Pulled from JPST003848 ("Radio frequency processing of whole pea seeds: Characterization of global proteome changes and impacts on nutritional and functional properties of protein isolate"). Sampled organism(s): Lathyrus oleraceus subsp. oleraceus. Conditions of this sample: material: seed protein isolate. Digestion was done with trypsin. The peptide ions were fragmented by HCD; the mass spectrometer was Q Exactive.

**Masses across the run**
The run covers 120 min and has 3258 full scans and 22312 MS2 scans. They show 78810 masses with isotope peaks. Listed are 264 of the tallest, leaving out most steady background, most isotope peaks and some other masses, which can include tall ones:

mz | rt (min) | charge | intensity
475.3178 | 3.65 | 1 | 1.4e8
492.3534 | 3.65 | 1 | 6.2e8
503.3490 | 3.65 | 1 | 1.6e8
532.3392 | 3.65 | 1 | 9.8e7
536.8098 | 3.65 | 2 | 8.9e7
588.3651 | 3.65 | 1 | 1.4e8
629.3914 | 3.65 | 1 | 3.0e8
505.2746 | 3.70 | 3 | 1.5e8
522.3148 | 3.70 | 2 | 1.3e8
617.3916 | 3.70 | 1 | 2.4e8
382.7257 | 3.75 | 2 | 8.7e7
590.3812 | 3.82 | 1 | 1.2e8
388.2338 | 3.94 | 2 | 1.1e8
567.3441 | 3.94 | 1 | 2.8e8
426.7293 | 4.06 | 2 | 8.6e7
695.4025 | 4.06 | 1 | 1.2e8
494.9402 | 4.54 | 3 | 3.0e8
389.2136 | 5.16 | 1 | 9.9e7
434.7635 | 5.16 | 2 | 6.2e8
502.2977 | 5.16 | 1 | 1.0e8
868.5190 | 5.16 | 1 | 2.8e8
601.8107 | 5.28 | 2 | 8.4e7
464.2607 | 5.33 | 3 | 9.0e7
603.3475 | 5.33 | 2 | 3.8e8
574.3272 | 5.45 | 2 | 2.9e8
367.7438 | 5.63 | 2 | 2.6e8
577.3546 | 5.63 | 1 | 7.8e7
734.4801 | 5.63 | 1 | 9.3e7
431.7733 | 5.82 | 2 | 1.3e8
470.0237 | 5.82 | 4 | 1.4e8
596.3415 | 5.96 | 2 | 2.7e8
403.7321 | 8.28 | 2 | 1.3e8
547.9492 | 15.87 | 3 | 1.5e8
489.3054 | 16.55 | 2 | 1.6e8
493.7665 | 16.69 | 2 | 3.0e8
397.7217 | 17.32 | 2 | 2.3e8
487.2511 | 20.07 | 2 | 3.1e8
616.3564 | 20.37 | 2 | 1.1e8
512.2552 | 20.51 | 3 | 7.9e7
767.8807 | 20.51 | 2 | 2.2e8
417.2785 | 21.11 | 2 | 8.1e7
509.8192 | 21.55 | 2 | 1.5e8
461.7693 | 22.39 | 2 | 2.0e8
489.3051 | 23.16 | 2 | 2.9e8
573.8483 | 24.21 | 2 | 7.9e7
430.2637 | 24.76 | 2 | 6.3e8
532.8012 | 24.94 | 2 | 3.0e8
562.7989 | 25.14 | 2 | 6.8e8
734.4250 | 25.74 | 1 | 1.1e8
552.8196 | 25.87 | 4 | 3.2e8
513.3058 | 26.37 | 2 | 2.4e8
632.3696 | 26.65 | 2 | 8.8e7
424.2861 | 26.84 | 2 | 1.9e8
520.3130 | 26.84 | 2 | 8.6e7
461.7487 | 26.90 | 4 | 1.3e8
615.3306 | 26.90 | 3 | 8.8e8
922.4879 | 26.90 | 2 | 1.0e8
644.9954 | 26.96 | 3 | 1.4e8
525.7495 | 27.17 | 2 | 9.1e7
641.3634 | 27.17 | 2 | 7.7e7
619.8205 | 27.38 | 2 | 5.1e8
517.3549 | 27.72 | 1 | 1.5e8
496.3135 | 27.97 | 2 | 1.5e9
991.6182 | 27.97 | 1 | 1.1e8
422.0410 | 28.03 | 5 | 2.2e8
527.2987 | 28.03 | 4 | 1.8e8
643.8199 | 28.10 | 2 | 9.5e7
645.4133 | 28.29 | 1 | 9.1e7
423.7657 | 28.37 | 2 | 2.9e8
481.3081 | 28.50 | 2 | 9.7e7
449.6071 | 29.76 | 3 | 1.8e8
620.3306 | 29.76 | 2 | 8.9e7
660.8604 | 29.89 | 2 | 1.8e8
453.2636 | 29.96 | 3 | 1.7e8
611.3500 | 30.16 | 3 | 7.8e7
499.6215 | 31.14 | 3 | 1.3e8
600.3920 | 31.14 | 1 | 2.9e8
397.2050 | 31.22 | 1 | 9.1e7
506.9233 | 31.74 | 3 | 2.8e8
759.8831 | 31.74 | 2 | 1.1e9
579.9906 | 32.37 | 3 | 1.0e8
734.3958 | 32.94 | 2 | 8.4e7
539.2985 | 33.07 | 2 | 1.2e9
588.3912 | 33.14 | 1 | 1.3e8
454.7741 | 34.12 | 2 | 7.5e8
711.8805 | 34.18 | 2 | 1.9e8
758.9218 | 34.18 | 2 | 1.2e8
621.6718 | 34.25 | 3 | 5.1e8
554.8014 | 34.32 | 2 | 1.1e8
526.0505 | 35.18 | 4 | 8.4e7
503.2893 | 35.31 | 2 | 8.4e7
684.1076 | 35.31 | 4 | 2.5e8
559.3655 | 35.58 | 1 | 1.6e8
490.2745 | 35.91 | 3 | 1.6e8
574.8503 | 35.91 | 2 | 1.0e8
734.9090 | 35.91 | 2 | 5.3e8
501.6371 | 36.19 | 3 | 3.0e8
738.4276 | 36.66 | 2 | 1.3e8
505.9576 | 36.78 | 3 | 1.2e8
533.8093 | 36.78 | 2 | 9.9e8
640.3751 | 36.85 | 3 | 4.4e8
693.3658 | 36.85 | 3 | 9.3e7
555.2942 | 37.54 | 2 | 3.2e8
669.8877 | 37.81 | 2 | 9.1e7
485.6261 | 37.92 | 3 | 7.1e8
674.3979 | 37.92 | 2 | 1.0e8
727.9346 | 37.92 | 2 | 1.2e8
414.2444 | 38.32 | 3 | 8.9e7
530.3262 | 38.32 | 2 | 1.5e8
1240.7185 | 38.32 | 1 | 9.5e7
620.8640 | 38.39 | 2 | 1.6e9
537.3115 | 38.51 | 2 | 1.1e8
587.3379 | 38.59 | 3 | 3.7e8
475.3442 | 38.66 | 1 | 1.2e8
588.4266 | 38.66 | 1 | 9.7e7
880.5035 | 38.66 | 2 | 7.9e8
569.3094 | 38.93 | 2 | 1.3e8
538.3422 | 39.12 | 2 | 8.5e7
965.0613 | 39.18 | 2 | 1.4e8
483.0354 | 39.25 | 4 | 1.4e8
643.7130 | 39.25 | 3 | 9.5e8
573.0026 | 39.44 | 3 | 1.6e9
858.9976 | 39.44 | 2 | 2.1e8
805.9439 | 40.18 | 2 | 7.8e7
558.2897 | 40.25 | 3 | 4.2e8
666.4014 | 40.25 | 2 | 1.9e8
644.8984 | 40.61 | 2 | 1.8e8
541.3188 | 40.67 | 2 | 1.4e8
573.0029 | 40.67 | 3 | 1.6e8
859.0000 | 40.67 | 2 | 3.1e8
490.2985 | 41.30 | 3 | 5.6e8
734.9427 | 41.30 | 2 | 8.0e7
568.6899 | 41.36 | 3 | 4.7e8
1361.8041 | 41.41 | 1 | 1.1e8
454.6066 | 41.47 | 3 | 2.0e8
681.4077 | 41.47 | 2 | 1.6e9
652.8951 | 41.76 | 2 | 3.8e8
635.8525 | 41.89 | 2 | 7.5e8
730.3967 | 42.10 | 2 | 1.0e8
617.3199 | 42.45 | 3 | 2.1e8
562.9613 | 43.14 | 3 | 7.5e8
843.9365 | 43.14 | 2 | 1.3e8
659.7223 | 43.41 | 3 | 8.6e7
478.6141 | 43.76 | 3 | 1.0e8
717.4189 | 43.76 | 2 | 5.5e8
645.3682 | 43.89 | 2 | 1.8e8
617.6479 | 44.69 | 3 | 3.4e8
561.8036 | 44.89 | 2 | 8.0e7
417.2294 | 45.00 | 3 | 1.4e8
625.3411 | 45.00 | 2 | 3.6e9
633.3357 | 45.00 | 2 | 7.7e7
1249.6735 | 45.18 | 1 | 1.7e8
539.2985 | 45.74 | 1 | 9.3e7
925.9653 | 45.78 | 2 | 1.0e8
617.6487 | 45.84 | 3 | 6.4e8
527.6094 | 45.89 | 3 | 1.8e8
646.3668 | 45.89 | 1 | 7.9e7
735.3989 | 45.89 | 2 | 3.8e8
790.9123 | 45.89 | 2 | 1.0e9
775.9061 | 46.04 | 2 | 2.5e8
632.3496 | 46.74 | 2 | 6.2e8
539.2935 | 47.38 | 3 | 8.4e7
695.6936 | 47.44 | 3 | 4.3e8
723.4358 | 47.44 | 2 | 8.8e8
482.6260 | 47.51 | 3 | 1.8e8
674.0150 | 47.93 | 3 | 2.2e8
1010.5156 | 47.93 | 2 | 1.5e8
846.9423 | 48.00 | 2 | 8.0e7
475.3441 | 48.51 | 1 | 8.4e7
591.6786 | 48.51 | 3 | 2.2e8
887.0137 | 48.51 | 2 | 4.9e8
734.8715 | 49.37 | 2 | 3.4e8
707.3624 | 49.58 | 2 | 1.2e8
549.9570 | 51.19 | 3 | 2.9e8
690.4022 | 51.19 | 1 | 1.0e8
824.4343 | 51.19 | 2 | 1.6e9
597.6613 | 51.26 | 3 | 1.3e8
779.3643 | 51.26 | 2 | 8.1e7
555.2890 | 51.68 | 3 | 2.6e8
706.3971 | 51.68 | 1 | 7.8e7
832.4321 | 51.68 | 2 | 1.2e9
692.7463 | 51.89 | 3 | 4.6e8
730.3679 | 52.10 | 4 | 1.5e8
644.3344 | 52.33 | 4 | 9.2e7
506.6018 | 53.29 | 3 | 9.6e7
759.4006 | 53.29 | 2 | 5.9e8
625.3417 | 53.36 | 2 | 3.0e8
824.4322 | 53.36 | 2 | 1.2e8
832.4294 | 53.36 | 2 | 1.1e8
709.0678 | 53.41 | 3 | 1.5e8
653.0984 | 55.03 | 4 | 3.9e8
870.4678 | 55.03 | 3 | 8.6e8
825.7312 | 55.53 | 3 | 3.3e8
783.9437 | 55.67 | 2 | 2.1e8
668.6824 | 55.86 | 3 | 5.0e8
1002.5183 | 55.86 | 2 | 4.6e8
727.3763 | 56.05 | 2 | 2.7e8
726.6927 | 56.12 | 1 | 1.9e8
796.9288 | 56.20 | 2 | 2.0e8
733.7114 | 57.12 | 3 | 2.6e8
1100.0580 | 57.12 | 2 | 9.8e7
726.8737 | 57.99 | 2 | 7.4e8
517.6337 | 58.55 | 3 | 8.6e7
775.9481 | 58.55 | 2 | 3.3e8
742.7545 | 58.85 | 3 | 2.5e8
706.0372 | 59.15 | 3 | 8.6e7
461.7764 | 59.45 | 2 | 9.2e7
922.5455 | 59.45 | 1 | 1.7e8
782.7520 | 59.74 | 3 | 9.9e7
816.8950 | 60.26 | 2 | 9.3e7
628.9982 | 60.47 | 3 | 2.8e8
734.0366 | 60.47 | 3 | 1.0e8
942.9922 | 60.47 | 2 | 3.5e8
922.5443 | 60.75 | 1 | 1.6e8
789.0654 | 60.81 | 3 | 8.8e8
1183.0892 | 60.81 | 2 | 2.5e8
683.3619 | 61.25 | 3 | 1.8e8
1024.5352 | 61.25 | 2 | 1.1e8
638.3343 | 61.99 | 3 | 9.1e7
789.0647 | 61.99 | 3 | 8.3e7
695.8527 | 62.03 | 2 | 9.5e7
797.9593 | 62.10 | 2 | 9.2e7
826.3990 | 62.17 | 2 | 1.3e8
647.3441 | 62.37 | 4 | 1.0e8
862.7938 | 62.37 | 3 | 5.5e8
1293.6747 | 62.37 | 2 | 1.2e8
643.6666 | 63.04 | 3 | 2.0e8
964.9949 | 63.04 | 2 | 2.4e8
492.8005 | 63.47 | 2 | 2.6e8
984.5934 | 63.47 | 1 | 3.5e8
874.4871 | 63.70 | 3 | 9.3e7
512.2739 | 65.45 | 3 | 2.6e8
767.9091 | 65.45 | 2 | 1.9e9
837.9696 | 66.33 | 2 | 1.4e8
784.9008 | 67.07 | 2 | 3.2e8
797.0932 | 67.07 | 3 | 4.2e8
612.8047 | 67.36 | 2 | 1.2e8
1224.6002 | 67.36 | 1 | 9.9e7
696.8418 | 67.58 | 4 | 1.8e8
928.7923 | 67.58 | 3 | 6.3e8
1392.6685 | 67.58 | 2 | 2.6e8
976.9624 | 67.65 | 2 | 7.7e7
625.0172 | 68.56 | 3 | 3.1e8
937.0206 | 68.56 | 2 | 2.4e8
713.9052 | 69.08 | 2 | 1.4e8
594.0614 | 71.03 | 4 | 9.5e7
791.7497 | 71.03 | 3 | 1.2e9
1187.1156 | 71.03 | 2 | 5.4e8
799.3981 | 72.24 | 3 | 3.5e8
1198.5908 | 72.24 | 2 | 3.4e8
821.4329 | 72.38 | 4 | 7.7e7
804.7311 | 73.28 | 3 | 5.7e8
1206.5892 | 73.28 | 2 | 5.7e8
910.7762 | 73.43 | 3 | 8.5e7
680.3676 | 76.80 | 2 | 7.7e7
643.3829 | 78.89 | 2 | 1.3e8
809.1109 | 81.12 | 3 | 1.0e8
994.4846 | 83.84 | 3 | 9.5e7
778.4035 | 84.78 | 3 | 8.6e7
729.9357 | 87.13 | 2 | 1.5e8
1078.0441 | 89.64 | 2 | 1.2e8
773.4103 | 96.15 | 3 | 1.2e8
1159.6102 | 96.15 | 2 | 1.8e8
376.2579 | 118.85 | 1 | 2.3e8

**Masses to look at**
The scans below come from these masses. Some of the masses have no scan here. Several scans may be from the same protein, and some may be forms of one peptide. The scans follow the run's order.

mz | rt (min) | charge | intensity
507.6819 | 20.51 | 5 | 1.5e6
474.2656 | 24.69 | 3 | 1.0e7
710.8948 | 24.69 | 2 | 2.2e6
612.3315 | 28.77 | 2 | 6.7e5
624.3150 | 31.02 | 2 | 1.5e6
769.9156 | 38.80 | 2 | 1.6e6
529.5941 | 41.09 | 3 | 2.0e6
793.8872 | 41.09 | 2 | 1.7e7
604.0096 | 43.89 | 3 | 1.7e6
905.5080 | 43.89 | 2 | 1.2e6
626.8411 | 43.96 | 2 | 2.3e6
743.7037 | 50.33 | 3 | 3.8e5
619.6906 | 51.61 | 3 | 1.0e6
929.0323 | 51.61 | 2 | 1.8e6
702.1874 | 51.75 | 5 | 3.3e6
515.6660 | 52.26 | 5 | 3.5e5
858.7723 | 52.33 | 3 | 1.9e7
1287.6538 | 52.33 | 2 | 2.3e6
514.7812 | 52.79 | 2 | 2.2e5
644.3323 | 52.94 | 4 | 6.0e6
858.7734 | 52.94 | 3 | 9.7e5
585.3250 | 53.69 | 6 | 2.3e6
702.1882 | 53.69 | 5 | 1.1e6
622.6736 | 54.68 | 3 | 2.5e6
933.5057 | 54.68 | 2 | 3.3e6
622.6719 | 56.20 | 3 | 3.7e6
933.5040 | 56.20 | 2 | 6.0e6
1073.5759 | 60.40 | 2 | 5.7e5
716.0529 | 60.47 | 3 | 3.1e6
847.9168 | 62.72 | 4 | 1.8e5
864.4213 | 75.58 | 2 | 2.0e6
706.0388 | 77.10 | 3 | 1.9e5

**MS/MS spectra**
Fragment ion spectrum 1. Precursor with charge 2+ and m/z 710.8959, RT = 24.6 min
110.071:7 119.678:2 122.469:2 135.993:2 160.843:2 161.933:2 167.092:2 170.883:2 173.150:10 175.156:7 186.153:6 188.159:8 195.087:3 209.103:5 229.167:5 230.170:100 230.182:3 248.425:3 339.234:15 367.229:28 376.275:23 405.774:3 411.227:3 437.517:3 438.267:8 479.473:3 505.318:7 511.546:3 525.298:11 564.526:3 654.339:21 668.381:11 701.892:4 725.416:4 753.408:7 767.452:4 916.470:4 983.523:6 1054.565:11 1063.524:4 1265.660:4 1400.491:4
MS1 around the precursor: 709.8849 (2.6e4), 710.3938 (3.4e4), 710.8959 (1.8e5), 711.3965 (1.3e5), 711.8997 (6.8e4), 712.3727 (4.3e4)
Ion assignments:
y1 376.275
y2 505.318
y3 668.381
y4 767.452
y6 983.523
y7 1054.565
b1 367.229
b2 438.267
b3 525.298
b4 654.339
b5 753.408
b6 916.470
a1 339.234
a5 725.416
parent-H2O^2 701.892
Imm-H 110.071
cleaved tag 230.170
Peptide call: [TMT6plex]-HASEVYEK[TMT6plex]
Est. probability: 99%
Source protein: Superoxide dismutase (KIW84_052142, A0A9D5AH16)

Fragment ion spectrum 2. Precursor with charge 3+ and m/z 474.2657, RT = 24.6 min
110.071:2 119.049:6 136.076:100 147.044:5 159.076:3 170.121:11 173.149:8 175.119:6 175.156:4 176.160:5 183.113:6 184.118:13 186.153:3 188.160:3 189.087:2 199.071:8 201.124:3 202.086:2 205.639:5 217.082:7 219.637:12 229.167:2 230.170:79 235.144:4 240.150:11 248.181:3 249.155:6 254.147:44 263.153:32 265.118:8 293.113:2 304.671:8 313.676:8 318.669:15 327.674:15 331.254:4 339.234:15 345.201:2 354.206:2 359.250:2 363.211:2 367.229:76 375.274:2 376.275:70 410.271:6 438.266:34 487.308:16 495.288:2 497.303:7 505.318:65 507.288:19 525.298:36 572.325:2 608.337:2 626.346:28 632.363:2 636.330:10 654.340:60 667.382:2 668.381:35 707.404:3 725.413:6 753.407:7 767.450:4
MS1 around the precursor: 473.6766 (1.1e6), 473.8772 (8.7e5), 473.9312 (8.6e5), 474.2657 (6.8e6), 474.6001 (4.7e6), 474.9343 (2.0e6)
Same neutral mass as scan 1, in a different charge state and at about the same time. Recurring here: scan 1's b2, b3, b4, b5, y1, y2, y3 and y4.
Ion assignments:
y1 376.275
y2 505.318
y3 668.381
y4 767.450
b1 367.229
b1^2 184.118
b2 438.266
b2^2 219.637
b3 525.298
b3^2 263.153
b4 654.340
b4^2 327.674
b5 753.407
y1-NH3 359.250
y2-H2O 487.308
b3-H2O 507.288
b3-H2O^2 254.147
b4-H2O 636.330
b4-H2O^2 318.669
a1 339.234
a2 410.271
a3 497.303
a4 626.346
a5 725.413
int(AS) 159.076
int(SE-CO) 189.087
int(SE-H2O) 199.071
int(SE) 217.082
int(YE-CO) 265.118
int(YE) 293.113
Imm-H 110.071
Imm-Y 136.076
cleaved tag 230.170
Peptide call: [TMT6plex]-HASEVYEK[TMT6plex]
Est. probability: 99%
Source protein: Superoxide dismutase (KIW84_052142, A0A9D5AH16)

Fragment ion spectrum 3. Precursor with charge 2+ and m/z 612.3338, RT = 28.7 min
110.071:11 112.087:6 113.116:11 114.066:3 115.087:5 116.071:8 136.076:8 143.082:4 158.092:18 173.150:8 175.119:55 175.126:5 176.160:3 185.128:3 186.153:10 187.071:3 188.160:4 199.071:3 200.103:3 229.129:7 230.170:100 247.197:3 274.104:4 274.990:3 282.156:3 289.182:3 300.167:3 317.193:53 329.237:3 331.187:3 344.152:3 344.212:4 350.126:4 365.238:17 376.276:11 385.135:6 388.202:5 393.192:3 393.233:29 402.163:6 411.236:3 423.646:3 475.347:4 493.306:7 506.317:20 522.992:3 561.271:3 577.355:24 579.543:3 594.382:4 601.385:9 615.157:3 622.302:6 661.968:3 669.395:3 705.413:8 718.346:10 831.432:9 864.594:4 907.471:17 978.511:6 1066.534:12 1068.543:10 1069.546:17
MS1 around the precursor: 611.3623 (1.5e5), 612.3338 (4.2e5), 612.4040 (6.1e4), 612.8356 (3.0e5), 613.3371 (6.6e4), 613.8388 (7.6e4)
Ion assignments:
y1 175.119
y3 317.193
y7 718.346
y8 831.432
b1 393.233
b2 506.317
b3 577.355
b4 705.413
b6 907.471
b7 978.511
y1-NH3 158.092
y2-NH3 229.129
y3-NH3 300.167
a1 365.238
int(AA-CO) 115.087
int(AA) 143.082
int(LA) 185.128
int(DA) 187.071
int(AQ) 200.103
int(SDA) 274.104
int(AQSD) 402.163
Imm-R-NH3 112.087
Imm-Y 136.076
cleaved tag 230.170
Peptide call: [TMT6plex]-YLAQSDAAR
Est. probability: 99%
Source protein: Asparagine synthetase [glutamine-hydrolyzing] (KIW84_052709, A0A9D5ACB3)

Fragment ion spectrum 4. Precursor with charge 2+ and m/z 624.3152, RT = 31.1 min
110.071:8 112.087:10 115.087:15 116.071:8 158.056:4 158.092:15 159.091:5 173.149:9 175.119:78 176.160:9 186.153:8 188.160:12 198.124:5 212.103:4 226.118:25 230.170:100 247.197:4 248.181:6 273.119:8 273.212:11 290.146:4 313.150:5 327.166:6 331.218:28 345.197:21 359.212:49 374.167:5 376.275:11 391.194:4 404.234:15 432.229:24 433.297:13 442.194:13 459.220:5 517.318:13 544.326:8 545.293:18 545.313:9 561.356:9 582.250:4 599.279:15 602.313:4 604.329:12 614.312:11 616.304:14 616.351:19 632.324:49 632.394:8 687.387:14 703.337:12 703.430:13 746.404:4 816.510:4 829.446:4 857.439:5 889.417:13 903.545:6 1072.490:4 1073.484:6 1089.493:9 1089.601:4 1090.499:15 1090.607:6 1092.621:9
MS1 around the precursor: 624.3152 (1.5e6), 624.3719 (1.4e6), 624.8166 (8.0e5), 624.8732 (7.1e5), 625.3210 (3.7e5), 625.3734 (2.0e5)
Ion assignments:
y1 175.119
y2 290.146
y3 391.194
y5 616.304
y6 703.337
y7 889.417
b1 359.212
b2 545.293
b3 632.324
b5 857.439
y1-NH3 158.092
y2-NH3 273.119
y3-NH3 374.167
y5-NH3 599.279
b3-H2O 614.312
a1 331.218
a3 604.329
a5 829.446
int(SPQ) 313.150
int(PQT) 327.166
int(PQTD) 442.194
Imm-R-NH3 112.087
Imm-W 159.091
cleaved tag 230.170
Peptide call: [TMT6plex]-EWSPQTDR
Est. probability: 99%
Source protein: Granule-bound starch synthase 1, chloroplastic/amyloplastic (Q43092)
Looks chimeric with: [TMT6plex]-DSIAAQGK[TMT6plex]/2 at m/z 624.37, with y1 376.275, b2 432.229, y2 433.297, b3 545.313, y3 561.356, b4 616.351, y4 632.394, b5 687.387, y5 703.430, y6 816.510, y7 903.545

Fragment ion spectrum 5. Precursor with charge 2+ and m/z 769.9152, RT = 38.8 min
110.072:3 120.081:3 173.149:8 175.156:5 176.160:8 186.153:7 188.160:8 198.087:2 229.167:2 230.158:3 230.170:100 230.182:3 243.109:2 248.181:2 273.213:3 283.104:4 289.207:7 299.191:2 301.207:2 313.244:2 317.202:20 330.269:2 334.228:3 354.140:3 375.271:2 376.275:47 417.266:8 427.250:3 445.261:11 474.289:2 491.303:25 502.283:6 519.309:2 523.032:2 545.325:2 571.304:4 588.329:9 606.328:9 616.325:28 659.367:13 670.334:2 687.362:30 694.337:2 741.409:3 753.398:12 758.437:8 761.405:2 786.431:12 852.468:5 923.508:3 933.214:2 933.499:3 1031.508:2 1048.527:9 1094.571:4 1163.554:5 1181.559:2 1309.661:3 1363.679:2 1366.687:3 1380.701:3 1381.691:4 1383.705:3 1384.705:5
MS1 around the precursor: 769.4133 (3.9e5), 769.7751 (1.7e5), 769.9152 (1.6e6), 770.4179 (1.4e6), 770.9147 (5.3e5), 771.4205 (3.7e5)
Ion assignments:
y1 376.275
y2 491.303
y3 606.328
y4 753.398
y5 852.468
y6 923.508
y8 1094.571
b1 317.202
b2 445.261
b3 502.283
b4 616.325
b5 687.362
b6 786.431
b7 933.499
b8 1048.527
b9 1163.554
b2-H2O 427.250
b5-NH3 670.334
b8-NH3 1031.508
a1 289.207
a2 417.266
a3 474.289
a4 588.329
a5 659.367
a6 758.437
parent-NH3^2 761.405
int(GNA) 243.109
Imm-F 120.081
cleaved tag 230.170
Peptide call: [TMT6plex]-SQGNAVFDDK[TMT6plex]
Est. probability: 99%
Source protein: Cupin type-1 domain-containing protein (KIW84_061704, A0A9D4W4Y0)

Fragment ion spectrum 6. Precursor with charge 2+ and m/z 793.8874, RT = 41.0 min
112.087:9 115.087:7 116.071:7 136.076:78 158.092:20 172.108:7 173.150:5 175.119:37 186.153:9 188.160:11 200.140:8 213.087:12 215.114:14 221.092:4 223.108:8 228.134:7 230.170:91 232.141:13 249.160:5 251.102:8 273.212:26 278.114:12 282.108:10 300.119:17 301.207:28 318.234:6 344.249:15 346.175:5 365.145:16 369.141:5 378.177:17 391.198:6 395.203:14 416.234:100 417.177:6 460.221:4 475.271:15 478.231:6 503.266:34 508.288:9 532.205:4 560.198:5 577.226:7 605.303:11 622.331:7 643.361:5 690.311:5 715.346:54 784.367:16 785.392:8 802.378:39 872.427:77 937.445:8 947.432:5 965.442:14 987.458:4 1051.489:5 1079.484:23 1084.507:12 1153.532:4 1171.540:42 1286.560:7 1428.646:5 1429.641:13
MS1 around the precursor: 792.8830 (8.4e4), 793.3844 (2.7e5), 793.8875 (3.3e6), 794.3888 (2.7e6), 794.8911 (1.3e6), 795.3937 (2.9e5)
Ion assignments:
y1 175.119
y2 232.141
y3 395.203
y4 508.288
y5 622.331
y6 785.392
y7 872.427
y8 987.458
y9 1084.507
y10 1171.540
y11 1286.560
b1 301.207
b2 416.234
b3 503.266
b5 715.346
b6 802.378
b7 965.442
b8 1079.484
y1-NH3 158.092
y2-NH3 215.114
y3-NH3 378.177
y5-NH3 605.303
y10-H2O 1153.532
b6-H2O 784.367
b7-H2O 947.432
a1 273.212
a3 475.271
a7 937.445
a8 1051.489
int(NL-CO) 200.140
int(PD) 213.087
int(YG) 221.092
int(SY-CO) 223.108
int(NL) 228.134
int(SY) 251.102
int(YN) 278.114
int(DSP-H2O) 282.108
int(DSP) 300.119
int(SYN) 365.145
int(YNL) 391.198
int(SYNL) 478.231
int(PDSYN) 577.226
int(PDSYNL) 690.311
Imm-R-NH3 112.087
Imm-Y 136.076
cleaved tag 230.170
Peptide call: [TMT6plex]-ADSPDSYNLYGR
Est. probability: 99%
Source protein: Cupin type-1 domain-containing protein (KIW84_076090, A0A9D4VX01)

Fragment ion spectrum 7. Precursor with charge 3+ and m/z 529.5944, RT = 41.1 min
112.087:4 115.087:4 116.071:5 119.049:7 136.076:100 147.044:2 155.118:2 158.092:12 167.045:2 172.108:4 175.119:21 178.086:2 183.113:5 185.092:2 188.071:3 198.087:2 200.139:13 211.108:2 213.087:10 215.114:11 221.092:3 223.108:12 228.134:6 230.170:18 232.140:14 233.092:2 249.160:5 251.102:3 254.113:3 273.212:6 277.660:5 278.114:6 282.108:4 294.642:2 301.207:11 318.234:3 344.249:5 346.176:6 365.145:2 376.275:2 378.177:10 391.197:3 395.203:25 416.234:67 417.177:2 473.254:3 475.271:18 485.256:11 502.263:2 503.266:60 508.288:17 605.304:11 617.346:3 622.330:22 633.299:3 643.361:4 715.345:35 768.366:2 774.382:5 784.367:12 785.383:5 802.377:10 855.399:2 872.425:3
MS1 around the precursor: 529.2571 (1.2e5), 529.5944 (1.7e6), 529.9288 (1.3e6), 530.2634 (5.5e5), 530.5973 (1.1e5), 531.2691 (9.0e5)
The same neutral mass as scan 6, in a different charge state and at about the same time. The peaks in common include scan 6's b5, b6, y1, y2, y3, y4, y5 and y7.
Ion assignments:
y1 175.119
y2 232.140
y3 395.203
y4 508.288
y5 622.330
y7 872.425
b1 301.207
b2 416.234
b3 503.266
b5 715.345
b6 802.377
y1-NH3 158.092
y2-NH3 215.114
y3-NH3 378.177
y5-NH3 605.304
y6-NH3 768.366
y7-NH3 855.399
b3-H2O 485.256
b6-H2O 784.367
a1 273.212
a3 475.271
a6 774.382
int(SP) 185.092
int(NL-CO) 200.139
int(PD) 213.087
int(YG) 221.092
int(SY-CO) 223.108
int(NL) 228.134
int(SY-H2O) 233.092
int(SY) 251.102
int(YN) 278.114
int(SYN) 365.145
int(YNL) 391.197
Imm-R-NH3 112.087
Imm-Y 136.076
cleaved tag 230.170
Peptide call: [TMT6plex]-ADSPDSYNLYGR
Est. probability: 99%
Source protein: Cupin type-1 domain-containing protein (KIW84_076090, A0A9D4VX01)

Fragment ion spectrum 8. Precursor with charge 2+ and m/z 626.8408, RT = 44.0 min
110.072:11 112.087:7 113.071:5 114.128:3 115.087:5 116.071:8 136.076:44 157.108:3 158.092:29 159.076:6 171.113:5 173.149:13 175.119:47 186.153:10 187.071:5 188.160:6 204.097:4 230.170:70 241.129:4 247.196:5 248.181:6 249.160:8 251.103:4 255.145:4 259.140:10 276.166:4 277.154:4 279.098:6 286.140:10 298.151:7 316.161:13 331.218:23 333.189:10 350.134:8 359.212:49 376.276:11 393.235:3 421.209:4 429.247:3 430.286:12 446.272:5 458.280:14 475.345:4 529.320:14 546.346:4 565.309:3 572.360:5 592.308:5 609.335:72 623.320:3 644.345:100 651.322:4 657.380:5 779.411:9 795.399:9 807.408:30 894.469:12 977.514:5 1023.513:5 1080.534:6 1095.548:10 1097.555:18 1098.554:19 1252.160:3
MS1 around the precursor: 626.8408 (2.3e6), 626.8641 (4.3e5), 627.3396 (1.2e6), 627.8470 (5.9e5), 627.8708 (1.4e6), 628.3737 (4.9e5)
Ion assignments:
y1 175.119
y2 276.166
y3 333.189
y4 446.272
y5 609.335
y7 795.399
y8 894.469
b1 359.212
b2 458.280
b3 529.320
b4 644.345
b5 807.408
b7 977.514
y1-H2O 157.108
y1-NH3 158.092
y2-NH3 259.140
y3-NH3 316.161
y4-NH3 429.247
y5-NH3 592.308
a1 331.218
a2 430.286
a5 779.411
int(GT) 159.076
int(VA) 171.113
int(AD) 187.071
int(YL-CO) 249.160
int(DY-CO) 251.103
int(YL) 277.154
int(DY) 279.098
int(VAD) 286.140
int(ADY) 350.134
Imm-R-NH3 112.087
Imm-Y 136.076
cleaved tag 230.170
Peptide call: [TMT6plex]-EVADYLGTR
Est. probability: 99%
Source protein: Asparagine synthetase [glutamine-hydrolyzing] (KIW84_052709, A0A9D5ACB3)

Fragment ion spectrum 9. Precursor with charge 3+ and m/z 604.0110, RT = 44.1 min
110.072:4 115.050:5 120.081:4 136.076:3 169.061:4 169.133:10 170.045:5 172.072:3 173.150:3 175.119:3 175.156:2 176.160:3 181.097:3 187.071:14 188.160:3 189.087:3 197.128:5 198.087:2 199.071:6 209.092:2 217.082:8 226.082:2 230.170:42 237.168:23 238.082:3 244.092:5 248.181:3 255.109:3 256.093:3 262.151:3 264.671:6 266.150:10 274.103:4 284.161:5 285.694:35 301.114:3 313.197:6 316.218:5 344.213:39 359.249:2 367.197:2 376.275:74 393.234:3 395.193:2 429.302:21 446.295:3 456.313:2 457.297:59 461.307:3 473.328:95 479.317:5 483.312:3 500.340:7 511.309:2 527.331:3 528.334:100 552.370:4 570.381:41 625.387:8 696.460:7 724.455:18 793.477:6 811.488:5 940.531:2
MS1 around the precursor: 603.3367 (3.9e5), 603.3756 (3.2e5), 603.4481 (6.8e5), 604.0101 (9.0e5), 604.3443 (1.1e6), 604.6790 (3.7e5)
Ion assignments:
y1 376.275
y2 473.328
y2^2 237.168
y3 570.381
y3^2 285.694
b1 344.213
b2 457.297
b3 528.334
b4 625.387
b5 724.455
b6 811.488
b7 940.531
y1-NH3 359.249
y3-H2O 552.370
b3-NH3 511.309
b6-H2O 793.477
a1 316.218
a2 429.302
a3 500.340
a5 696.460
int(GG) 115.050
int(EG-H2O) 169.061
int(PV-CO) 169.133
int(GGG) 172.072
int(EG) 187.071
int(SE-CO) 189.087
int(PV) 197.128
int(SE-H2O) 199.071
int(SE) 217.082
int(EGG-H2O) 226.082
int(EGG) 244.092
int(SEG-H2O) 256.093
int(PVS-H2O) 266.150
int(SEG) 274.103
int(PVS) 284.161
int(EGGG) 301.114
cleaved tag 230.170
Peptide call: [TMT6plex]-NLAPVSEGGGEPPK[TMT6plex]
Est. probability: 99%
Source protein: Superoxide dismutase (KIW84_052142, A0A9D5AH16)

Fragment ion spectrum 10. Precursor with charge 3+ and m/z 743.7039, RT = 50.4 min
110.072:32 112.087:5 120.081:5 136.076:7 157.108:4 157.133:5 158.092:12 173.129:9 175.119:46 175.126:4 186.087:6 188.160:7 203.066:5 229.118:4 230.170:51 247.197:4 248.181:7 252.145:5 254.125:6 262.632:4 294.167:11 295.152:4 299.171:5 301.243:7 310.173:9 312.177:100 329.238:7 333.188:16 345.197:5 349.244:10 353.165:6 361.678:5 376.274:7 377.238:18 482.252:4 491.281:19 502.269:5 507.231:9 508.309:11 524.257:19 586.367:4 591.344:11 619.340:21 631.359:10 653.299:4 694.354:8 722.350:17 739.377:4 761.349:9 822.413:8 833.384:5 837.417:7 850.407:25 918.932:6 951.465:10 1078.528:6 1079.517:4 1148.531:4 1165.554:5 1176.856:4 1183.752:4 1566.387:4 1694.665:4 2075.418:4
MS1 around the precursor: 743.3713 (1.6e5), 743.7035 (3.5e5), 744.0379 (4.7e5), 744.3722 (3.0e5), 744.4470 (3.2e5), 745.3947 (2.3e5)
Ion assignments:
y1 175.119
y2 312.177
y4 524.257
y4^2 262.632
y5 653.299
y7 837.417
y8 951.465
b1 377.238
b2 491.281
b3 619.340
b4 722.350
b5 850.407
b7 1078.528
b8 1165.554
y1-H2O 157.108
y1-NH3 158.092
y2-H2O 294.167
y2-NH3 295.152
y4-NH3 507.231
b5-NH3 833.384
b8-NH3 1148.531
a1 349.244
a3 591.344
a4 694.354
a5 822.413
int(NA) 186.087
int(DS) 203.066
int(LD) 229.118
int(INA) 299.171
Imm-H 110.072
Imm-R-NH3 112.087
Imm-F 120.081
cleaved tag 230.170
Peptide call: [TMT6plex]-FNQCQLDSINALEPDHR
Est. probability: 99%
Source protein: Cupin type-1 domain-containing protein (KIW84_061704, A0A9D4W4Y0)

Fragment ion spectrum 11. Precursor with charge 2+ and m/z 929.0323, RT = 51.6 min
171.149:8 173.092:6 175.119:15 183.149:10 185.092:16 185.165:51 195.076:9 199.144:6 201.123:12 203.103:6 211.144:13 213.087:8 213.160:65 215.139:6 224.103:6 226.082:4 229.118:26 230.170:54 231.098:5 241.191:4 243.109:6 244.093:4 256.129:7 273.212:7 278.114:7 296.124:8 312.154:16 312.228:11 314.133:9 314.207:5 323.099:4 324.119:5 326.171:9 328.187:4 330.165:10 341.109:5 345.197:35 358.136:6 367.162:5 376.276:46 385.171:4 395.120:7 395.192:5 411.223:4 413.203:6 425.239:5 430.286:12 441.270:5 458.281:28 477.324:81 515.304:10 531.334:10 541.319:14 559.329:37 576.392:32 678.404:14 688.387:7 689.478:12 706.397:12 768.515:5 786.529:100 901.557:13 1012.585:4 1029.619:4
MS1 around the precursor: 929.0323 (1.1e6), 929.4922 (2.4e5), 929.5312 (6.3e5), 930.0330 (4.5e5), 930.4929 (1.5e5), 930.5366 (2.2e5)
Ion assignments:
y1 376.276
y2 477.324
y3 576.392
y4 689.478
y5 786.529
y6 901.557
y7 1029.619
b2 213.160
b3 312.228
b4 441.270
y5-H2O 768.515
y7-NH3 1012.585
a2 185.165
int(VV-CO) 171.149
int(TA) 173.092
int(PL-CO) 183.149
int(DP-CO) 185.092
int(VV) 199.144
int(VT) 201.123
int(TT) 203.103
int(PL) 211.144
int(DP) 213.087
int(VE) 229.118
int(ET) 231.098
int(NQ) 243.109
int(QD) 244.093
int(VET-H2O) 312.154
int(LVT) 314.207
int(DPL) 326.171
int(VVE) 328.187
int(VET) 330.165
int(NQD) 358.136
int(DPLV) 425.239
cleaved tag 230.170
Peptide call: LVVETTANQDPLVTK[TMT6plex]
Est. probability: 99%
Source protein: Superoxide dismutase (KIW84_052142, A0A9D5AH16)

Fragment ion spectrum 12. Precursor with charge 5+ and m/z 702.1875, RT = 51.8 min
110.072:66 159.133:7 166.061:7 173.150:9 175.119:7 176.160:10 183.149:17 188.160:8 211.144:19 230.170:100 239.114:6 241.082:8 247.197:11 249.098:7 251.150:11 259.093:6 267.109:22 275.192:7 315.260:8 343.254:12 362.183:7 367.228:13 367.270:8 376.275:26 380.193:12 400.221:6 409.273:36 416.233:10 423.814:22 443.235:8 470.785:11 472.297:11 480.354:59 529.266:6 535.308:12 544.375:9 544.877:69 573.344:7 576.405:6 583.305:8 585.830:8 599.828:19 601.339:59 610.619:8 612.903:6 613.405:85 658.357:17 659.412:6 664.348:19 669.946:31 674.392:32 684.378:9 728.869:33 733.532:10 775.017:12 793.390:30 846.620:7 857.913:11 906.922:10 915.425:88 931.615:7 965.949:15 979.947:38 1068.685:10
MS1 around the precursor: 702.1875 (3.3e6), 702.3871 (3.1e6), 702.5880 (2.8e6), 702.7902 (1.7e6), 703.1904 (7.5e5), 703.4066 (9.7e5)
Ion assignments:
y1 376.275
y2 733.532
y2^2 367.270
y3 846.620
y3^2 423.814
y4^2 480.354
y5^2 544.877
y6^2 613.405
y6^3 409.273
y7^2 669.946
y9^2 775.017
b1 367.228
b3 583.305
b4^2 470.785
b5^2 535.308
b6^2 599.828
b6^3 400.221
b7^2 664.348
b7^3 443.235
b8^2 728.869
b9^2 793.390
b9^3 529.266
b10^2 857.913
b11^2 915.425
b11^3 610.619
b12^2 979.947
int(PL-CO) 183.149
int(PL) 211.144
int(HE-CO) 239.114
int(EE-H2O) 241.082
int(HE-H2O) 249.098
int(IH) 251.150
int(EE) 259.093
int(HE) 267.109
int(IHE-H2O) 362.183
int(IHE) 380.193
Imm-H 110.072
cleaved tag 230.170
Peptide call: [TMT6plex]-HSEK[TMT6plex]EEEEEEDEPLIHEIIK[TMT6plex]K[TMT6plex]
Est. probability: 99%
Source protein: Cupin type-1 domain-containing protein (KIW84_061704, A0A9D4W4Y0)

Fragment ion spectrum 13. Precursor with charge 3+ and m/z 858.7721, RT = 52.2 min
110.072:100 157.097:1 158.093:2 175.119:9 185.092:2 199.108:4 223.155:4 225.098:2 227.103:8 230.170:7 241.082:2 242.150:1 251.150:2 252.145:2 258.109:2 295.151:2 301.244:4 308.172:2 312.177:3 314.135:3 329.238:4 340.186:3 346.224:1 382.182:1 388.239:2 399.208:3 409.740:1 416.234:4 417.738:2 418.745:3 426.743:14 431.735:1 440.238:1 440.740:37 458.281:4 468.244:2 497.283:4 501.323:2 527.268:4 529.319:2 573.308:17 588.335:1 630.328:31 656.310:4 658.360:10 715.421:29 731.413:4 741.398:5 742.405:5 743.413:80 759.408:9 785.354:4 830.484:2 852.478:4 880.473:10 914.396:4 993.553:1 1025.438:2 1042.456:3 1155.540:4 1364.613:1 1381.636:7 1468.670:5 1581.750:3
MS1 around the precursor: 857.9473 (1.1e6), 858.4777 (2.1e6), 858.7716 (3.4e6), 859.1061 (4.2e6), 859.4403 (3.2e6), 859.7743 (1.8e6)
Ion assignments:
y1 175.119
y2 312.177
y3 399.208
y4 527.268
y5 656.310
y6 785.354
y7 914.396
y8 1042.456
y9 1155.540
y11 1381.636
y12 1468.670
y13 1581.750
b1 329.238
b2 458.281
b3 573.308
b4 630.328
b5 743.413
b6 880.473
b6^2 440.740
b7 993.553
b7^2 497.283
y1-NH3 158.093
y2-NH3 295.151
y3-NH3 382.182
y11-NH3 1364.613
b6-H2O^2 431.735
b9-H2O^2 588.335
a1 301.244
a5 715.421
a6 852.478
int(SP-CO) 157.097
int(SP) 185.092
int(PE-CO) 199.108
int(LH-CO) 223.155
int(SH) 225.098
int(PE) 227.103
int(LQ) 242.150
int(LH) 251.150
int(QE) 258.109
int(GLH) 308.172
int(SPE) 314.135
int(PEL) 340.186
int(PELQ) 468.244
Imm-H 110.072
cleaved tag 230.170
Peptide call: [TMT6plex]-VEDGLHIISPELQEEEQSHR
Est. probability: 99%
Source protein: Cupin type-1 domain-containing protein (KIW84_061704, A0A9D4W4Y0)

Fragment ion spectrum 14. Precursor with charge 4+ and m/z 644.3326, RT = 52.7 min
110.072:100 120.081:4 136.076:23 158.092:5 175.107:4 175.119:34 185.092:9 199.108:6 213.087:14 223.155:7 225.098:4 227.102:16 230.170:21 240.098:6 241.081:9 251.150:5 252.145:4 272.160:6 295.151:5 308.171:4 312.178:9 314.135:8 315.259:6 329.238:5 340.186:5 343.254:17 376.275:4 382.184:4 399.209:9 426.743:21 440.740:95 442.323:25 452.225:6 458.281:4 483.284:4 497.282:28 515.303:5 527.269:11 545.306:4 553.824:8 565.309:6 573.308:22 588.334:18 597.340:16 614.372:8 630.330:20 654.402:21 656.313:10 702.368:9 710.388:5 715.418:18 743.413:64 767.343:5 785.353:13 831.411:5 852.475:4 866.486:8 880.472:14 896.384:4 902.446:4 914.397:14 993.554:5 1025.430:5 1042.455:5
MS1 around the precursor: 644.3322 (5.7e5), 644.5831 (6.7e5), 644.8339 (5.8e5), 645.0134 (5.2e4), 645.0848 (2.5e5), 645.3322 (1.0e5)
The same neutral mass as scan 13, at another charge. Recurring here: that scan's y1, y2, y3, y4, y5, y6, y7 and y8.
Ion assignments:
y1 175.119
y2 312.178
y3 399.209
y4 527.269
y5 656.313
y6 785.353
y7 914.397
y8 1042.455
b1 329.238
b2 458.281
b3 573.308
b4 630.330
b5 743.413
b6 880.472
b6^2 440.740
b7 993.554
b7^2 497.282
b8^2 553.824
b9^2 597.340
b11^2 710.388
y1-NH3 158.092
y2-NH3 295.151
y3-NH3 382.184
y6-H2O 767.343
y7-H2O 896.384
y8-NH3 1025.430
b9-H2O^2 588.334
a5 715.418
a6 852.475
int(SP) 185.092
int(PE-CO) 199.108
int(LH-CO) 223.155
int(SH) 225.098
int(PE) 227.102
int(LH) 251.150
int(GLH) 308.171
int(SPE) 314.135
int(PEL) 340.186
Imm-H 110.072
cleaved tag 230.170
Peptide call: [TMT6plex]-VEDGLHIISPELQEEEQSHR
Est. probability: 99%
Source protein: Cupin type-1 domain-containing protein (KIW84_061704, A0A9D4W4Y0)

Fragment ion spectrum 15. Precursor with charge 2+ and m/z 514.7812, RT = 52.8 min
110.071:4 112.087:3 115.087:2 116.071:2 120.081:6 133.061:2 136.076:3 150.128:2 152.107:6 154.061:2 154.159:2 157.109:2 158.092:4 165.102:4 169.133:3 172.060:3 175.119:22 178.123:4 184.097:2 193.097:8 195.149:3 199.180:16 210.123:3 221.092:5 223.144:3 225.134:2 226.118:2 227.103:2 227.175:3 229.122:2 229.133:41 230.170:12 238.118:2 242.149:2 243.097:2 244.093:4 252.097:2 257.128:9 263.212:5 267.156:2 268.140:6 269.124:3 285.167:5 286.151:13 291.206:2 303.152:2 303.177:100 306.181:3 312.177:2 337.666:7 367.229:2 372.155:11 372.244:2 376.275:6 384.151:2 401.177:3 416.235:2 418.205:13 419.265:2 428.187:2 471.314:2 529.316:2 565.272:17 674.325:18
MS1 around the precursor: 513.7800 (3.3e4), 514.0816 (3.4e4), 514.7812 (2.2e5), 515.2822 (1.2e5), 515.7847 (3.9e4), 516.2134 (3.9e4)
Ion assignments: none
Peptide call: none found

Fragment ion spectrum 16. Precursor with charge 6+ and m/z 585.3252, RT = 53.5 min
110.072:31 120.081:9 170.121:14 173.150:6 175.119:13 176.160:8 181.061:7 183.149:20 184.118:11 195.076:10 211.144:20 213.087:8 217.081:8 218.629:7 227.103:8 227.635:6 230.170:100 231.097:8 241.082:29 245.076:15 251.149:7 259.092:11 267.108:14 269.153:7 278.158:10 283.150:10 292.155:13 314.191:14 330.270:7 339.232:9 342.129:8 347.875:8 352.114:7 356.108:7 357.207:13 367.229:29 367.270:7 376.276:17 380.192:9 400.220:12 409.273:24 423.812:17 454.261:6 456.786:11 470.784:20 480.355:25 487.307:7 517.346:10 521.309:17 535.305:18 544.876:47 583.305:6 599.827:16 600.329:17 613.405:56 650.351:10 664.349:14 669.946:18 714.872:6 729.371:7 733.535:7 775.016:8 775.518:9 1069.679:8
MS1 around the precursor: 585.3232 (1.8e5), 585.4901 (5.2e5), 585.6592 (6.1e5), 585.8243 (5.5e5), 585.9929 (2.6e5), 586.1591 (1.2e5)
The same neutral mass as scan 12, at another charge, but 2 min later. The peaks in common include that scan's y2^2, y3^2, y4^2, y5^2, y6^2, y6^3, y7^2 and y9^2.
Ion assignments:
y1 376.276
y2 733.535
y2^2 367.270
y3^2 423.812
y4^2 480.355
y5^2 544.876
y6^2 613.405
y6^3 409.273
y7^2 669.946
y9^2 775.016
b1 367.229
b1^2 184.118
b2 454.261
b2^2 227.635
b3 583.305
b3^2 292.155
b4^2 470.784
b4^3 314.191
b5^2 535.305
b5^3 357.207
b6^2 599.827
b6^3 400.220
b7^2 664.349
b2-H2O^2 218.629
b3-H2O^2 283.150
a1 339.232
int(PL-CO) 183.149
int(PL) 211.144
int(SE) 217.081
int(EP) 227.103
int(EE-CO) 231.097
int(EE-H2O) 241.082
int(ED) 245.076
int(IH) 251.149
int(EE) 259.092
int(HE) 267.108
int(DEP) 342.129
int(IHE) 380.192
int(EK[TMT6plex]) 487.307
Imm-H 110.072
cleaved tag 230.170
b6^2+i 600.329
y9^2+i 775.518
Peptide call: [TMT6plex]-HSEK[TMT6plex]EEEEEEDEPLIHEIIK[TMT6plex]K[TMT6plex]
Est. probability: 99%
Source protein: Cupin type-1 domain-containing protein (KIW84_061704, A0A9D4W4Y0)

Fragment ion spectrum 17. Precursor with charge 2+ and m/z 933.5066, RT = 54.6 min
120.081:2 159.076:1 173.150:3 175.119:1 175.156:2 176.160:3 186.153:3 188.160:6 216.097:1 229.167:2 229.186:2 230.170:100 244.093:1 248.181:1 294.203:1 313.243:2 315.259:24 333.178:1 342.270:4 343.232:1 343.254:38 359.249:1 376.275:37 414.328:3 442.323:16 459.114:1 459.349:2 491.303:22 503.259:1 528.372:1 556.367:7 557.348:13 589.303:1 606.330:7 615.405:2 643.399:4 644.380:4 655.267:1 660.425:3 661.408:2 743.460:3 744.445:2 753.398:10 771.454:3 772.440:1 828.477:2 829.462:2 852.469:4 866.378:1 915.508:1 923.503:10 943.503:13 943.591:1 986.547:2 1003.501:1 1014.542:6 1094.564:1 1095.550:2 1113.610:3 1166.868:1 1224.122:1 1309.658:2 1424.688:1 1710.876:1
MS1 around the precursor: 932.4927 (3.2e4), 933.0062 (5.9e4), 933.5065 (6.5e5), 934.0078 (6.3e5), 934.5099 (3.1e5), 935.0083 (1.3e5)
Against scan 5, this peptide measures about 327.18 Da heavier. The peaks in common include scan 5's y1, y2, y3, y4, y5, y6 and y8. Moved by the same mass: scan 5's b1 to 644.380 (b4 here), b2 to 772.440 (b5 here), b3 to 829.462 (b6 here), b4 to 943.503 (b7 here), b5 to 1014.542 (b8 here).
Ion assignments:
y1 376.275
y2 491.303
y3 606.330
y4 753.398
y5 852.469
y6 923.503
y8 1094.564
y10 1309.658
y11 1424.688
b1 343.254
b2 442.323
b3 557.348
b4 644.380
b5 772.440
b6 829.462
b7 943.503
b8 1014.542
b9 1113.610
y1-NH3 359.249
y3-NH3 589.303
a1 315.259
a2 414.328
a5 744.445
a7 915.508
a8 986.547
int(SQ) 216.097
Imm-F 120.081
cleaved tag 230.170
Peptide call: [TMT6plex]-IVN[Deamidated]SQGNAVFDDK[TMT6plex]
Est. probability: 70%
Not ruled out: [TMT6plex]-IVNSQGN[Deamidated]AVFDDK[TMT6plex], 25%
The site of the modification is ambiguous.
Source protein: Cupin type-1 domain-containing protein (KIW84_061704, A0A9D4W4Y0)

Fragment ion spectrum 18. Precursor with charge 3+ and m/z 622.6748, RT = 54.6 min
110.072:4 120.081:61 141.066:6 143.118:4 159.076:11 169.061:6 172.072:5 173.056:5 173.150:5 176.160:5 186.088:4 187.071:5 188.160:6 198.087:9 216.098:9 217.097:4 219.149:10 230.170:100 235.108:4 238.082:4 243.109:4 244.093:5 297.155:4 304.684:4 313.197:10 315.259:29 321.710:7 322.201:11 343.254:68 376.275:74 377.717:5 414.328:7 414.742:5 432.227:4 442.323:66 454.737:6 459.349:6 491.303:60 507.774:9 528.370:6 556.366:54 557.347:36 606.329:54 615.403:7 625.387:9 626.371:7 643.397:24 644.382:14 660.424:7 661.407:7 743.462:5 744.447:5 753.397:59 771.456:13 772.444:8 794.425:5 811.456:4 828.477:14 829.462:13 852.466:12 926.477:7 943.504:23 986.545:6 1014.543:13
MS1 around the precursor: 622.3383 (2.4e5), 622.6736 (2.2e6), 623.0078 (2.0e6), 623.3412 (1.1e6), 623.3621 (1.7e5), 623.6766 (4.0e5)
Compared with scan 5, this peptide measures about 327.19 Da heavier. The peaks in common include scan 5's y1, y2, y3, y4 and y5. Moved by the same mass: scan 5's b4 to 943.504 (b7 here), b5 to 1014.543 (b8 here).
Ion assignments:
y1 376.275
y2 491.303
y3 606.329
y4 753.397
y5 852.466
b1 343.254
b2 442.323
b3 556.366
b4 643.397
b5 771.456
b6 828.477
b7 943.504
b8 1014.543
b4-H2O 625.387
b4-NH3 626.371
b6-NH3 811.456
b7-NH3 926.477
a1 315.259
a2 414.328
a3 528.370
a4 615.403
a5 743.462
a8 986.545
int(N[Deamidated]A-CO) 159.076
int(GN[Deamidated]) 173.056
int(QG) 186.088
int(N[Deamidated]A) 187.071
int(SQ-H2O) 198.087
int(SQ) 216.098
int(GN[Deamidated]A) 244.093
Imm-F 120.081
cleaved tag 230.170
Peptide call: [TMT6plex]-IVNSQGN[Deamidated]AVFDDK[TMT6plex]
Est. probability: 98%
Source protein: Cupin type-1 domain-containing protein (KIW84_061704, A0A9D4W4Y0)

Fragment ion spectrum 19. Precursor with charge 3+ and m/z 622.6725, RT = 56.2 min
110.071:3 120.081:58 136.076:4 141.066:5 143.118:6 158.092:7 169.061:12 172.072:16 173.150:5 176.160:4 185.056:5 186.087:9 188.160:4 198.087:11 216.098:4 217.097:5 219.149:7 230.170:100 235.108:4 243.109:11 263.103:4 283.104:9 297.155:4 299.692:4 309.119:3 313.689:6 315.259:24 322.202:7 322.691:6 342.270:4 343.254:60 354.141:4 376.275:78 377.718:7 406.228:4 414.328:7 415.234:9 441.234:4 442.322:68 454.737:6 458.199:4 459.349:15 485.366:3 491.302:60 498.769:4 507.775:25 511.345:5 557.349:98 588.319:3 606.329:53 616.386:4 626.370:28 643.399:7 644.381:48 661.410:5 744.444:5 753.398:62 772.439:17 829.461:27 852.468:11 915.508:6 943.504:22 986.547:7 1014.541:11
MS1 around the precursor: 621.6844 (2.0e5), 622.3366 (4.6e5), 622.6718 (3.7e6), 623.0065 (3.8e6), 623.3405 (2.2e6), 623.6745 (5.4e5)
The same precursor as scan 18, but 2 min later. A modification may sit on another residue here, which would move the fragments between the two sites. The peaks in common include scan 18's b2, b7, b8, y1, y2, y3, y4 and y5.
Ion assignments:
y1 376.275
y2 491.302
y3 606.329
y4 753.398
y5 852.468
b1 343.254
b2 442.322
b3 557.349
b4 644.381
b5 772.439
b6 829.461
b7 943.504
b8 1014.541
y3-H2O 588.319
b4-H2O 626.370
a1 315.259
a2 414.328
a4 616.386
a5 744.444
a7 915.508
a8 986.547
int(QG-CO) 158.092
int(GN) 172.072
int(QG) 186.087
int(SQ-H2O) 198.087
int(SQ) 216.098
int(FD-CO) 235.108
int(GNA) 243.109
int(FD) 263.103
Imm-F 120.081
cleaved tag 230.170
Peptide call: [TMT6plex]-IVN[Deamidated]SQGNAVFDDK[TMT6plex]
Est. probability: 99%
Source protein: Cupin type-1 domain-containing protein (KIW84_061704, A0A9D4W4Y0)

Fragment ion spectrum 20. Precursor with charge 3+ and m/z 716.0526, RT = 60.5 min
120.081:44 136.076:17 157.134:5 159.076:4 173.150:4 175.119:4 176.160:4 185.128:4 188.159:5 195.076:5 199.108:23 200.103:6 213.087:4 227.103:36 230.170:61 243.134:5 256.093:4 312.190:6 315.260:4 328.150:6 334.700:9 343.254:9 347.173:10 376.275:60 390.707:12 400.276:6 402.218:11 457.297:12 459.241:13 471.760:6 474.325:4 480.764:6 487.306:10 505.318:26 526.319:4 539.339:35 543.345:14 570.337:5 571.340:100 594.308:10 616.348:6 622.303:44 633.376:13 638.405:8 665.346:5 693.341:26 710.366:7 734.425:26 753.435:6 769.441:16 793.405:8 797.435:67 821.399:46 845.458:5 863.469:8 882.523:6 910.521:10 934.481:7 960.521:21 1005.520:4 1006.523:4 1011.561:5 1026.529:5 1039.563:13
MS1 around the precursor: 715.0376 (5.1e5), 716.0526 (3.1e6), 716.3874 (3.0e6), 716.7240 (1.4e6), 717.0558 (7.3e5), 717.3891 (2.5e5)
Ion assignments:
y1 376.275
y2 505.318
y3 633.376
y4 734.425
y5 863.469
y6 960.521
y6^2 480.764
b1 343.254
b2 400.276
b3 457.297
b4 571.340
b6 797.435
b7 910.521
b8 1039.563
y2-H2O 487.306
y3-NH3 616.348
y5-H2O 845.458
y6-H2O^2 471.760
a1 315.260
a4 543.345
a6 769.441
a7 882.523
a8 1011.561
int(PE-CO) 199.108
int(PE) 227.103
int(EI) 243.134
int(PET) 328.150
Imm-F 120.081
cleaved tag 230.170
Peptide call: [TMT6plex]-LGGNPEIEFPETQEK[TMT6plex]
Est. probability: 99%
Source protein: Cupin type-1 domain-containing protein (KIW84_061704, A0A9D4W4Y0)

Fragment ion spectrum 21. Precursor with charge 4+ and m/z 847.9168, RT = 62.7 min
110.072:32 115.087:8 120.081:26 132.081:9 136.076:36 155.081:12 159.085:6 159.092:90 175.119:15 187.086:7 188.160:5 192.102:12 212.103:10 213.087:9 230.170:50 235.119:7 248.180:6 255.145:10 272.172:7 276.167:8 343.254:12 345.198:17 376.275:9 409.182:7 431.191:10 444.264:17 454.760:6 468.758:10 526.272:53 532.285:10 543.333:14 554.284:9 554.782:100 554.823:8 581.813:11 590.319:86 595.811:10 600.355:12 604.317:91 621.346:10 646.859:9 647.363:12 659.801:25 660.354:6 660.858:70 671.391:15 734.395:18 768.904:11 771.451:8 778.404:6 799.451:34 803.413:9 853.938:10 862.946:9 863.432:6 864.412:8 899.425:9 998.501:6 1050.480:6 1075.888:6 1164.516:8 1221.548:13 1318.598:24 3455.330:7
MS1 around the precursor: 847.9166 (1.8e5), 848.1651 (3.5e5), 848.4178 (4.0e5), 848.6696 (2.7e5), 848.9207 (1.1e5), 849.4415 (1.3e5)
Ion assignments:
y5 864.412
y7 1050.480
y9 1164.516
y10 1221.548
y11 1318.598
y11^2 659.801
b1 345.198
b2 444.264
b3 543.333
b4 600.355
b5 671.391
b6 799.451
b7^2 468.758
b8^2 526.272
b9^2 554.782
b10^2 604.317
b11^2 660.858
b12^2 734.395
b13-H2O^2 768.904
b15-H2O^2 862.946
b15-NH3^2 863.432
a6 771.451
int(PG) 155.081
int(PGG) 212.103
int(HDGV) 409.182
Imm-H 110.072
Imm-F 120.081
Imm-W 159.092
cleaved tag 230.170
Peptide call: [TMT6plex]-DVVGAQHDGVIFSSTWAAPGGGGEK[TMT6plex]EEDD
Est. probability: 99%
Source protein: Cupin type-1 domain-containing protein (KIW84_076090, A0A9D4VX01)

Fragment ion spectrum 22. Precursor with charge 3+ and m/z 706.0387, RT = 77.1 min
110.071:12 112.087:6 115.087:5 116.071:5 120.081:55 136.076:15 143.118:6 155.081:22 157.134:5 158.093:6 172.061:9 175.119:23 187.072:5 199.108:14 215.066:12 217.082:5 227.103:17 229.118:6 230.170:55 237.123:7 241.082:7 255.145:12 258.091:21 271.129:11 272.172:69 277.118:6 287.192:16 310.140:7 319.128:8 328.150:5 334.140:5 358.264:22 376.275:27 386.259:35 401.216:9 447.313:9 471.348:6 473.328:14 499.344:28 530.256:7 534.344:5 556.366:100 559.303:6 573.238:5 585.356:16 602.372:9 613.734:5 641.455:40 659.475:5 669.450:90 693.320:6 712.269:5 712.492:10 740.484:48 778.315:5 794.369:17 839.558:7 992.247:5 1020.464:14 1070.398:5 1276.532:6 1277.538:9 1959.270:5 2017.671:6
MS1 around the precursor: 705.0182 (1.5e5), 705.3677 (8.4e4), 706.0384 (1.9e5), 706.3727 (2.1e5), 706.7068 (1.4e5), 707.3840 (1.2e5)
Ion assignments:
y1 175.119
y2 272.172
y3 401.216
y4 530.256
y5 693.320
y6 794.369
y8 1020.464
y11 1277.538
b1 287.192
b2 386.259
b3 499.344
b4 556.366
b5 669.450
b6 740.484
b7 839.558
y1-NH3 158.093
y2-NH3 255.145
a2 358.264
a3 471.348
a5 641.455
a6 712.492
int(PG) 155.081
int(PE-CO) 199.108
int(PE) 227.103
int(PGC) 258.091
int(PET-H2O) 310.140
int(PET) 328.150
Imm-R-NH3 112.087
Imm-Y 136.076
cleaved tag 230.170
Peptide call: [TMT6plex]-GVLGLAVPGCPETYEEPR
Est. probability: 99%
Source protein: Cupin type-1 domain-containing protein (KIW84_061704, A0A9D4W4Y0)

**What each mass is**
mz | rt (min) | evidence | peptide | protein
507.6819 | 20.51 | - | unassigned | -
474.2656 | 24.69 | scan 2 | [TMT6plex]-HASEVYEK[TMT6plex] | Superoxide dismutase (A0A9D5AH16)
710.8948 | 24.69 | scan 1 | [TMT6plex]-HASEVYEK[TMT6plex] | Superoxide dismutase (A0A9D5AH16)
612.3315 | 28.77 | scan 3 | [TMT6plex]-YLAQSDAAR | Asparagine synthetase [glutamine-hydrolyzing] (A0A9D5ACB3)
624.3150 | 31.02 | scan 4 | [TMT6plex]-EWSPQTDR | Granule-bound starch synthase 1, chloroplastic/amyloplastic (Q43092)
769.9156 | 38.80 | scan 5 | [TMT6plex]-SQGNAVFDDK[TMT6plex] | Cupin type-1 domain-containing protein (A0A9D4W4Y0)
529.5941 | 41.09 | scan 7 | [TMT6plex]-ADSPDSYNLYGR | Cupin type-1 domain-containing protein (A0A9D4VX01)
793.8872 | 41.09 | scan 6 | [TMT6plex]-ADSPDSYNLYGR | Cupin type-1 domain-containing protein (A0A9D4VX01)
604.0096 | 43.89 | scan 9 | [TMT6plex]-NLAPVSEGGGEPPK[TMT6plex] | Superoxide dismutase (A0A9D5AH16)
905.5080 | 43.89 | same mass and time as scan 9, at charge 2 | [TMT6plex]-NLAPVSEGGGEPPK[TMT6plex] | Superoxide dismutase (A0A9D5AH16)
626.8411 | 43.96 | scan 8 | [TMT6plex]-EVADYLGTR | Asparagine synthetase [glutamine-hydrolyzing] (A0A9D5ACB3)
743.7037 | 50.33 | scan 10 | [TMT6plex]-FNQCQLDSINALEPDHR | Cupin type-1 domain-containing protein (A0A9D4W4Y0)
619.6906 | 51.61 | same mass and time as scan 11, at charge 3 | LVVETTANQDPLVTK[TMT6plex] | Superoxide dismutase (A0A9D5AH16)
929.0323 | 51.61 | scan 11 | LVVETTANQDPLVTK[TMT6plex] | Superoxide dismutase (A0A9D5AH16)
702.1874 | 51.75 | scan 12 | [TMT6plex]-HSEK[TMT6plex]EEEEEEDEPLIHEIIK[TMT6plex]K[TMT6plex] | Cupin type-1 domain-containing protein (A0A9D4W4Y0)
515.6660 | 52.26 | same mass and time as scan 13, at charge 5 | [TMT6plex]-VEDGLHIISPELQEEEQSHR | Cupin type-1 domain-containing protein (A0A9D4W4Y0)
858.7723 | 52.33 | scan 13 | [TMT6plex]-VEDGLHIISPELQEEEQSHR | Cupin type-1 domain-containing protein (A0A9D4W4Y0)
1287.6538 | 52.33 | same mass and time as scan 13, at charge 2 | [TMT6plex]-VEDGLHIISPELQEEEQSHR | Cupin type-1 domain-containing protein (A0A9D4W4Y0)
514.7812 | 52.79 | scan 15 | unassigned | -
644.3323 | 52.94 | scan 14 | [TMT6plex]-VEDGLHIISPELQEEEQSHR | Cupin type-1 domain-containing protein (A0A9D4W4Y0)
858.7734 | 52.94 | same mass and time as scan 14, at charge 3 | [TMT6plex]-VEDGLHIISPELQEEEQSHR | Cupin type-1 domain-containing protein (A0A9D4W4Y0)
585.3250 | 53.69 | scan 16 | [TMT6plex]-HSEK[TMT6plex]EEEEEEDEPLIHEIIK[TMT6plex]K[TMT6plex] | Cupin type-1 domain-containing protein (A0A9D4W4Y0)
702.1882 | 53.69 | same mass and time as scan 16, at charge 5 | [TMT6plex]-HSEK[TMT6plex]EEEEEEDEPLIHEIIK[TMT6plex]K[TMT6plex] | Cupin type-1 domain-containing protein (A0A9D4W4Y0)
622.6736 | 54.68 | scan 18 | [TMT6plex]-IVNSQGN[Deamidated]AVFDDK[TMT6plex] | Cupin type-1 domain-containing protein (A0A9D4W4Y0)
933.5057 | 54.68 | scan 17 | [TMT6plex]-IVN[Deamidated]SQGNAVFDDK[TMT6plex] (site uncertain) | Cupin type-1 domain-containing protein (A0A9D4W4Y0)
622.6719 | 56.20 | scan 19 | [TMT6plex]-IVN[Deamidated]SQGNAVFDDK[TMT6plex] | Cupin type-1 domain-containing protein (A0A9D4W4Y0)
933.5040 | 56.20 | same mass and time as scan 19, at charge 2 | [TMT6plex]-IVN[Deamidated]SQGNAVFDDK[TMT6plex] | Cupin type-1 domain-containing protein (A0A9D4W4Y0)
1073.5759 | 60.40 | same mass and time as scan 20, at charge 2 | [TMT6plex]-LGGNPEIEFPETQEK[TMT6plex] | Cupin type-1 domain-containing protein (A0A9D4W4Y0)
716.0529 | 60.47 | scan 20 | [TMT6plex]-LGGNPEIEFPETQEK[TMT6plex] | Cupin type-1 domain-containing protein (A0A9D4W4Y0)
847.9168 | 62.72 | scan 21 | [TMT6plex]-DVVGAQHDGVIFSSTWAAPGGGGEK[TMT6plex]EEDD | Cupin type-1 domain-containing protein (A0A9D4VX01)
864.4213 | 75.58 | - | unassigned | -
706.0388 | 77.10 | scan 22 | [TMT6plex]-GVLGLAVPGCPETYEEPR | Cupin type-1 domain-containing protein (A0A9D4W4Y0)

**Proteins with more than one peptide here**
- Scans 1, 2, 9 and 11: 3 peptides of Superoxide dismutase (KIW84_052142, A0A9D5AH16). These scans cover residues 121-134, 179-193 and 233-240 of its 243 residues.
- Scans 3 and 8: 2 peptides of Asparagine synthetase [glutamine-hydrolyzing] (KIW84_052709, A0A9D5ACB3). These scans cover residues 248-256 and 280-288 of its 570 residues.
- Scans 5, 10, 12, 13, 14, 16, 17, 18, 19, 20 and 22: 7 peptides of Cupin type-1 domain-containing protein (KIW84_061704, A0A9D4W4Y0). These scans cover residues 35-51, 105-122, 189-203, 272-291, 330-350 and 478-490 of its 572 residues.
- Scans 6, 7 and 21: 2 peptides of Cupin type-1 domain-containing protein (KIW84_076090, A0A9D4VX01). These scans cover residues 246-257 and 402-430 of its 454 residues.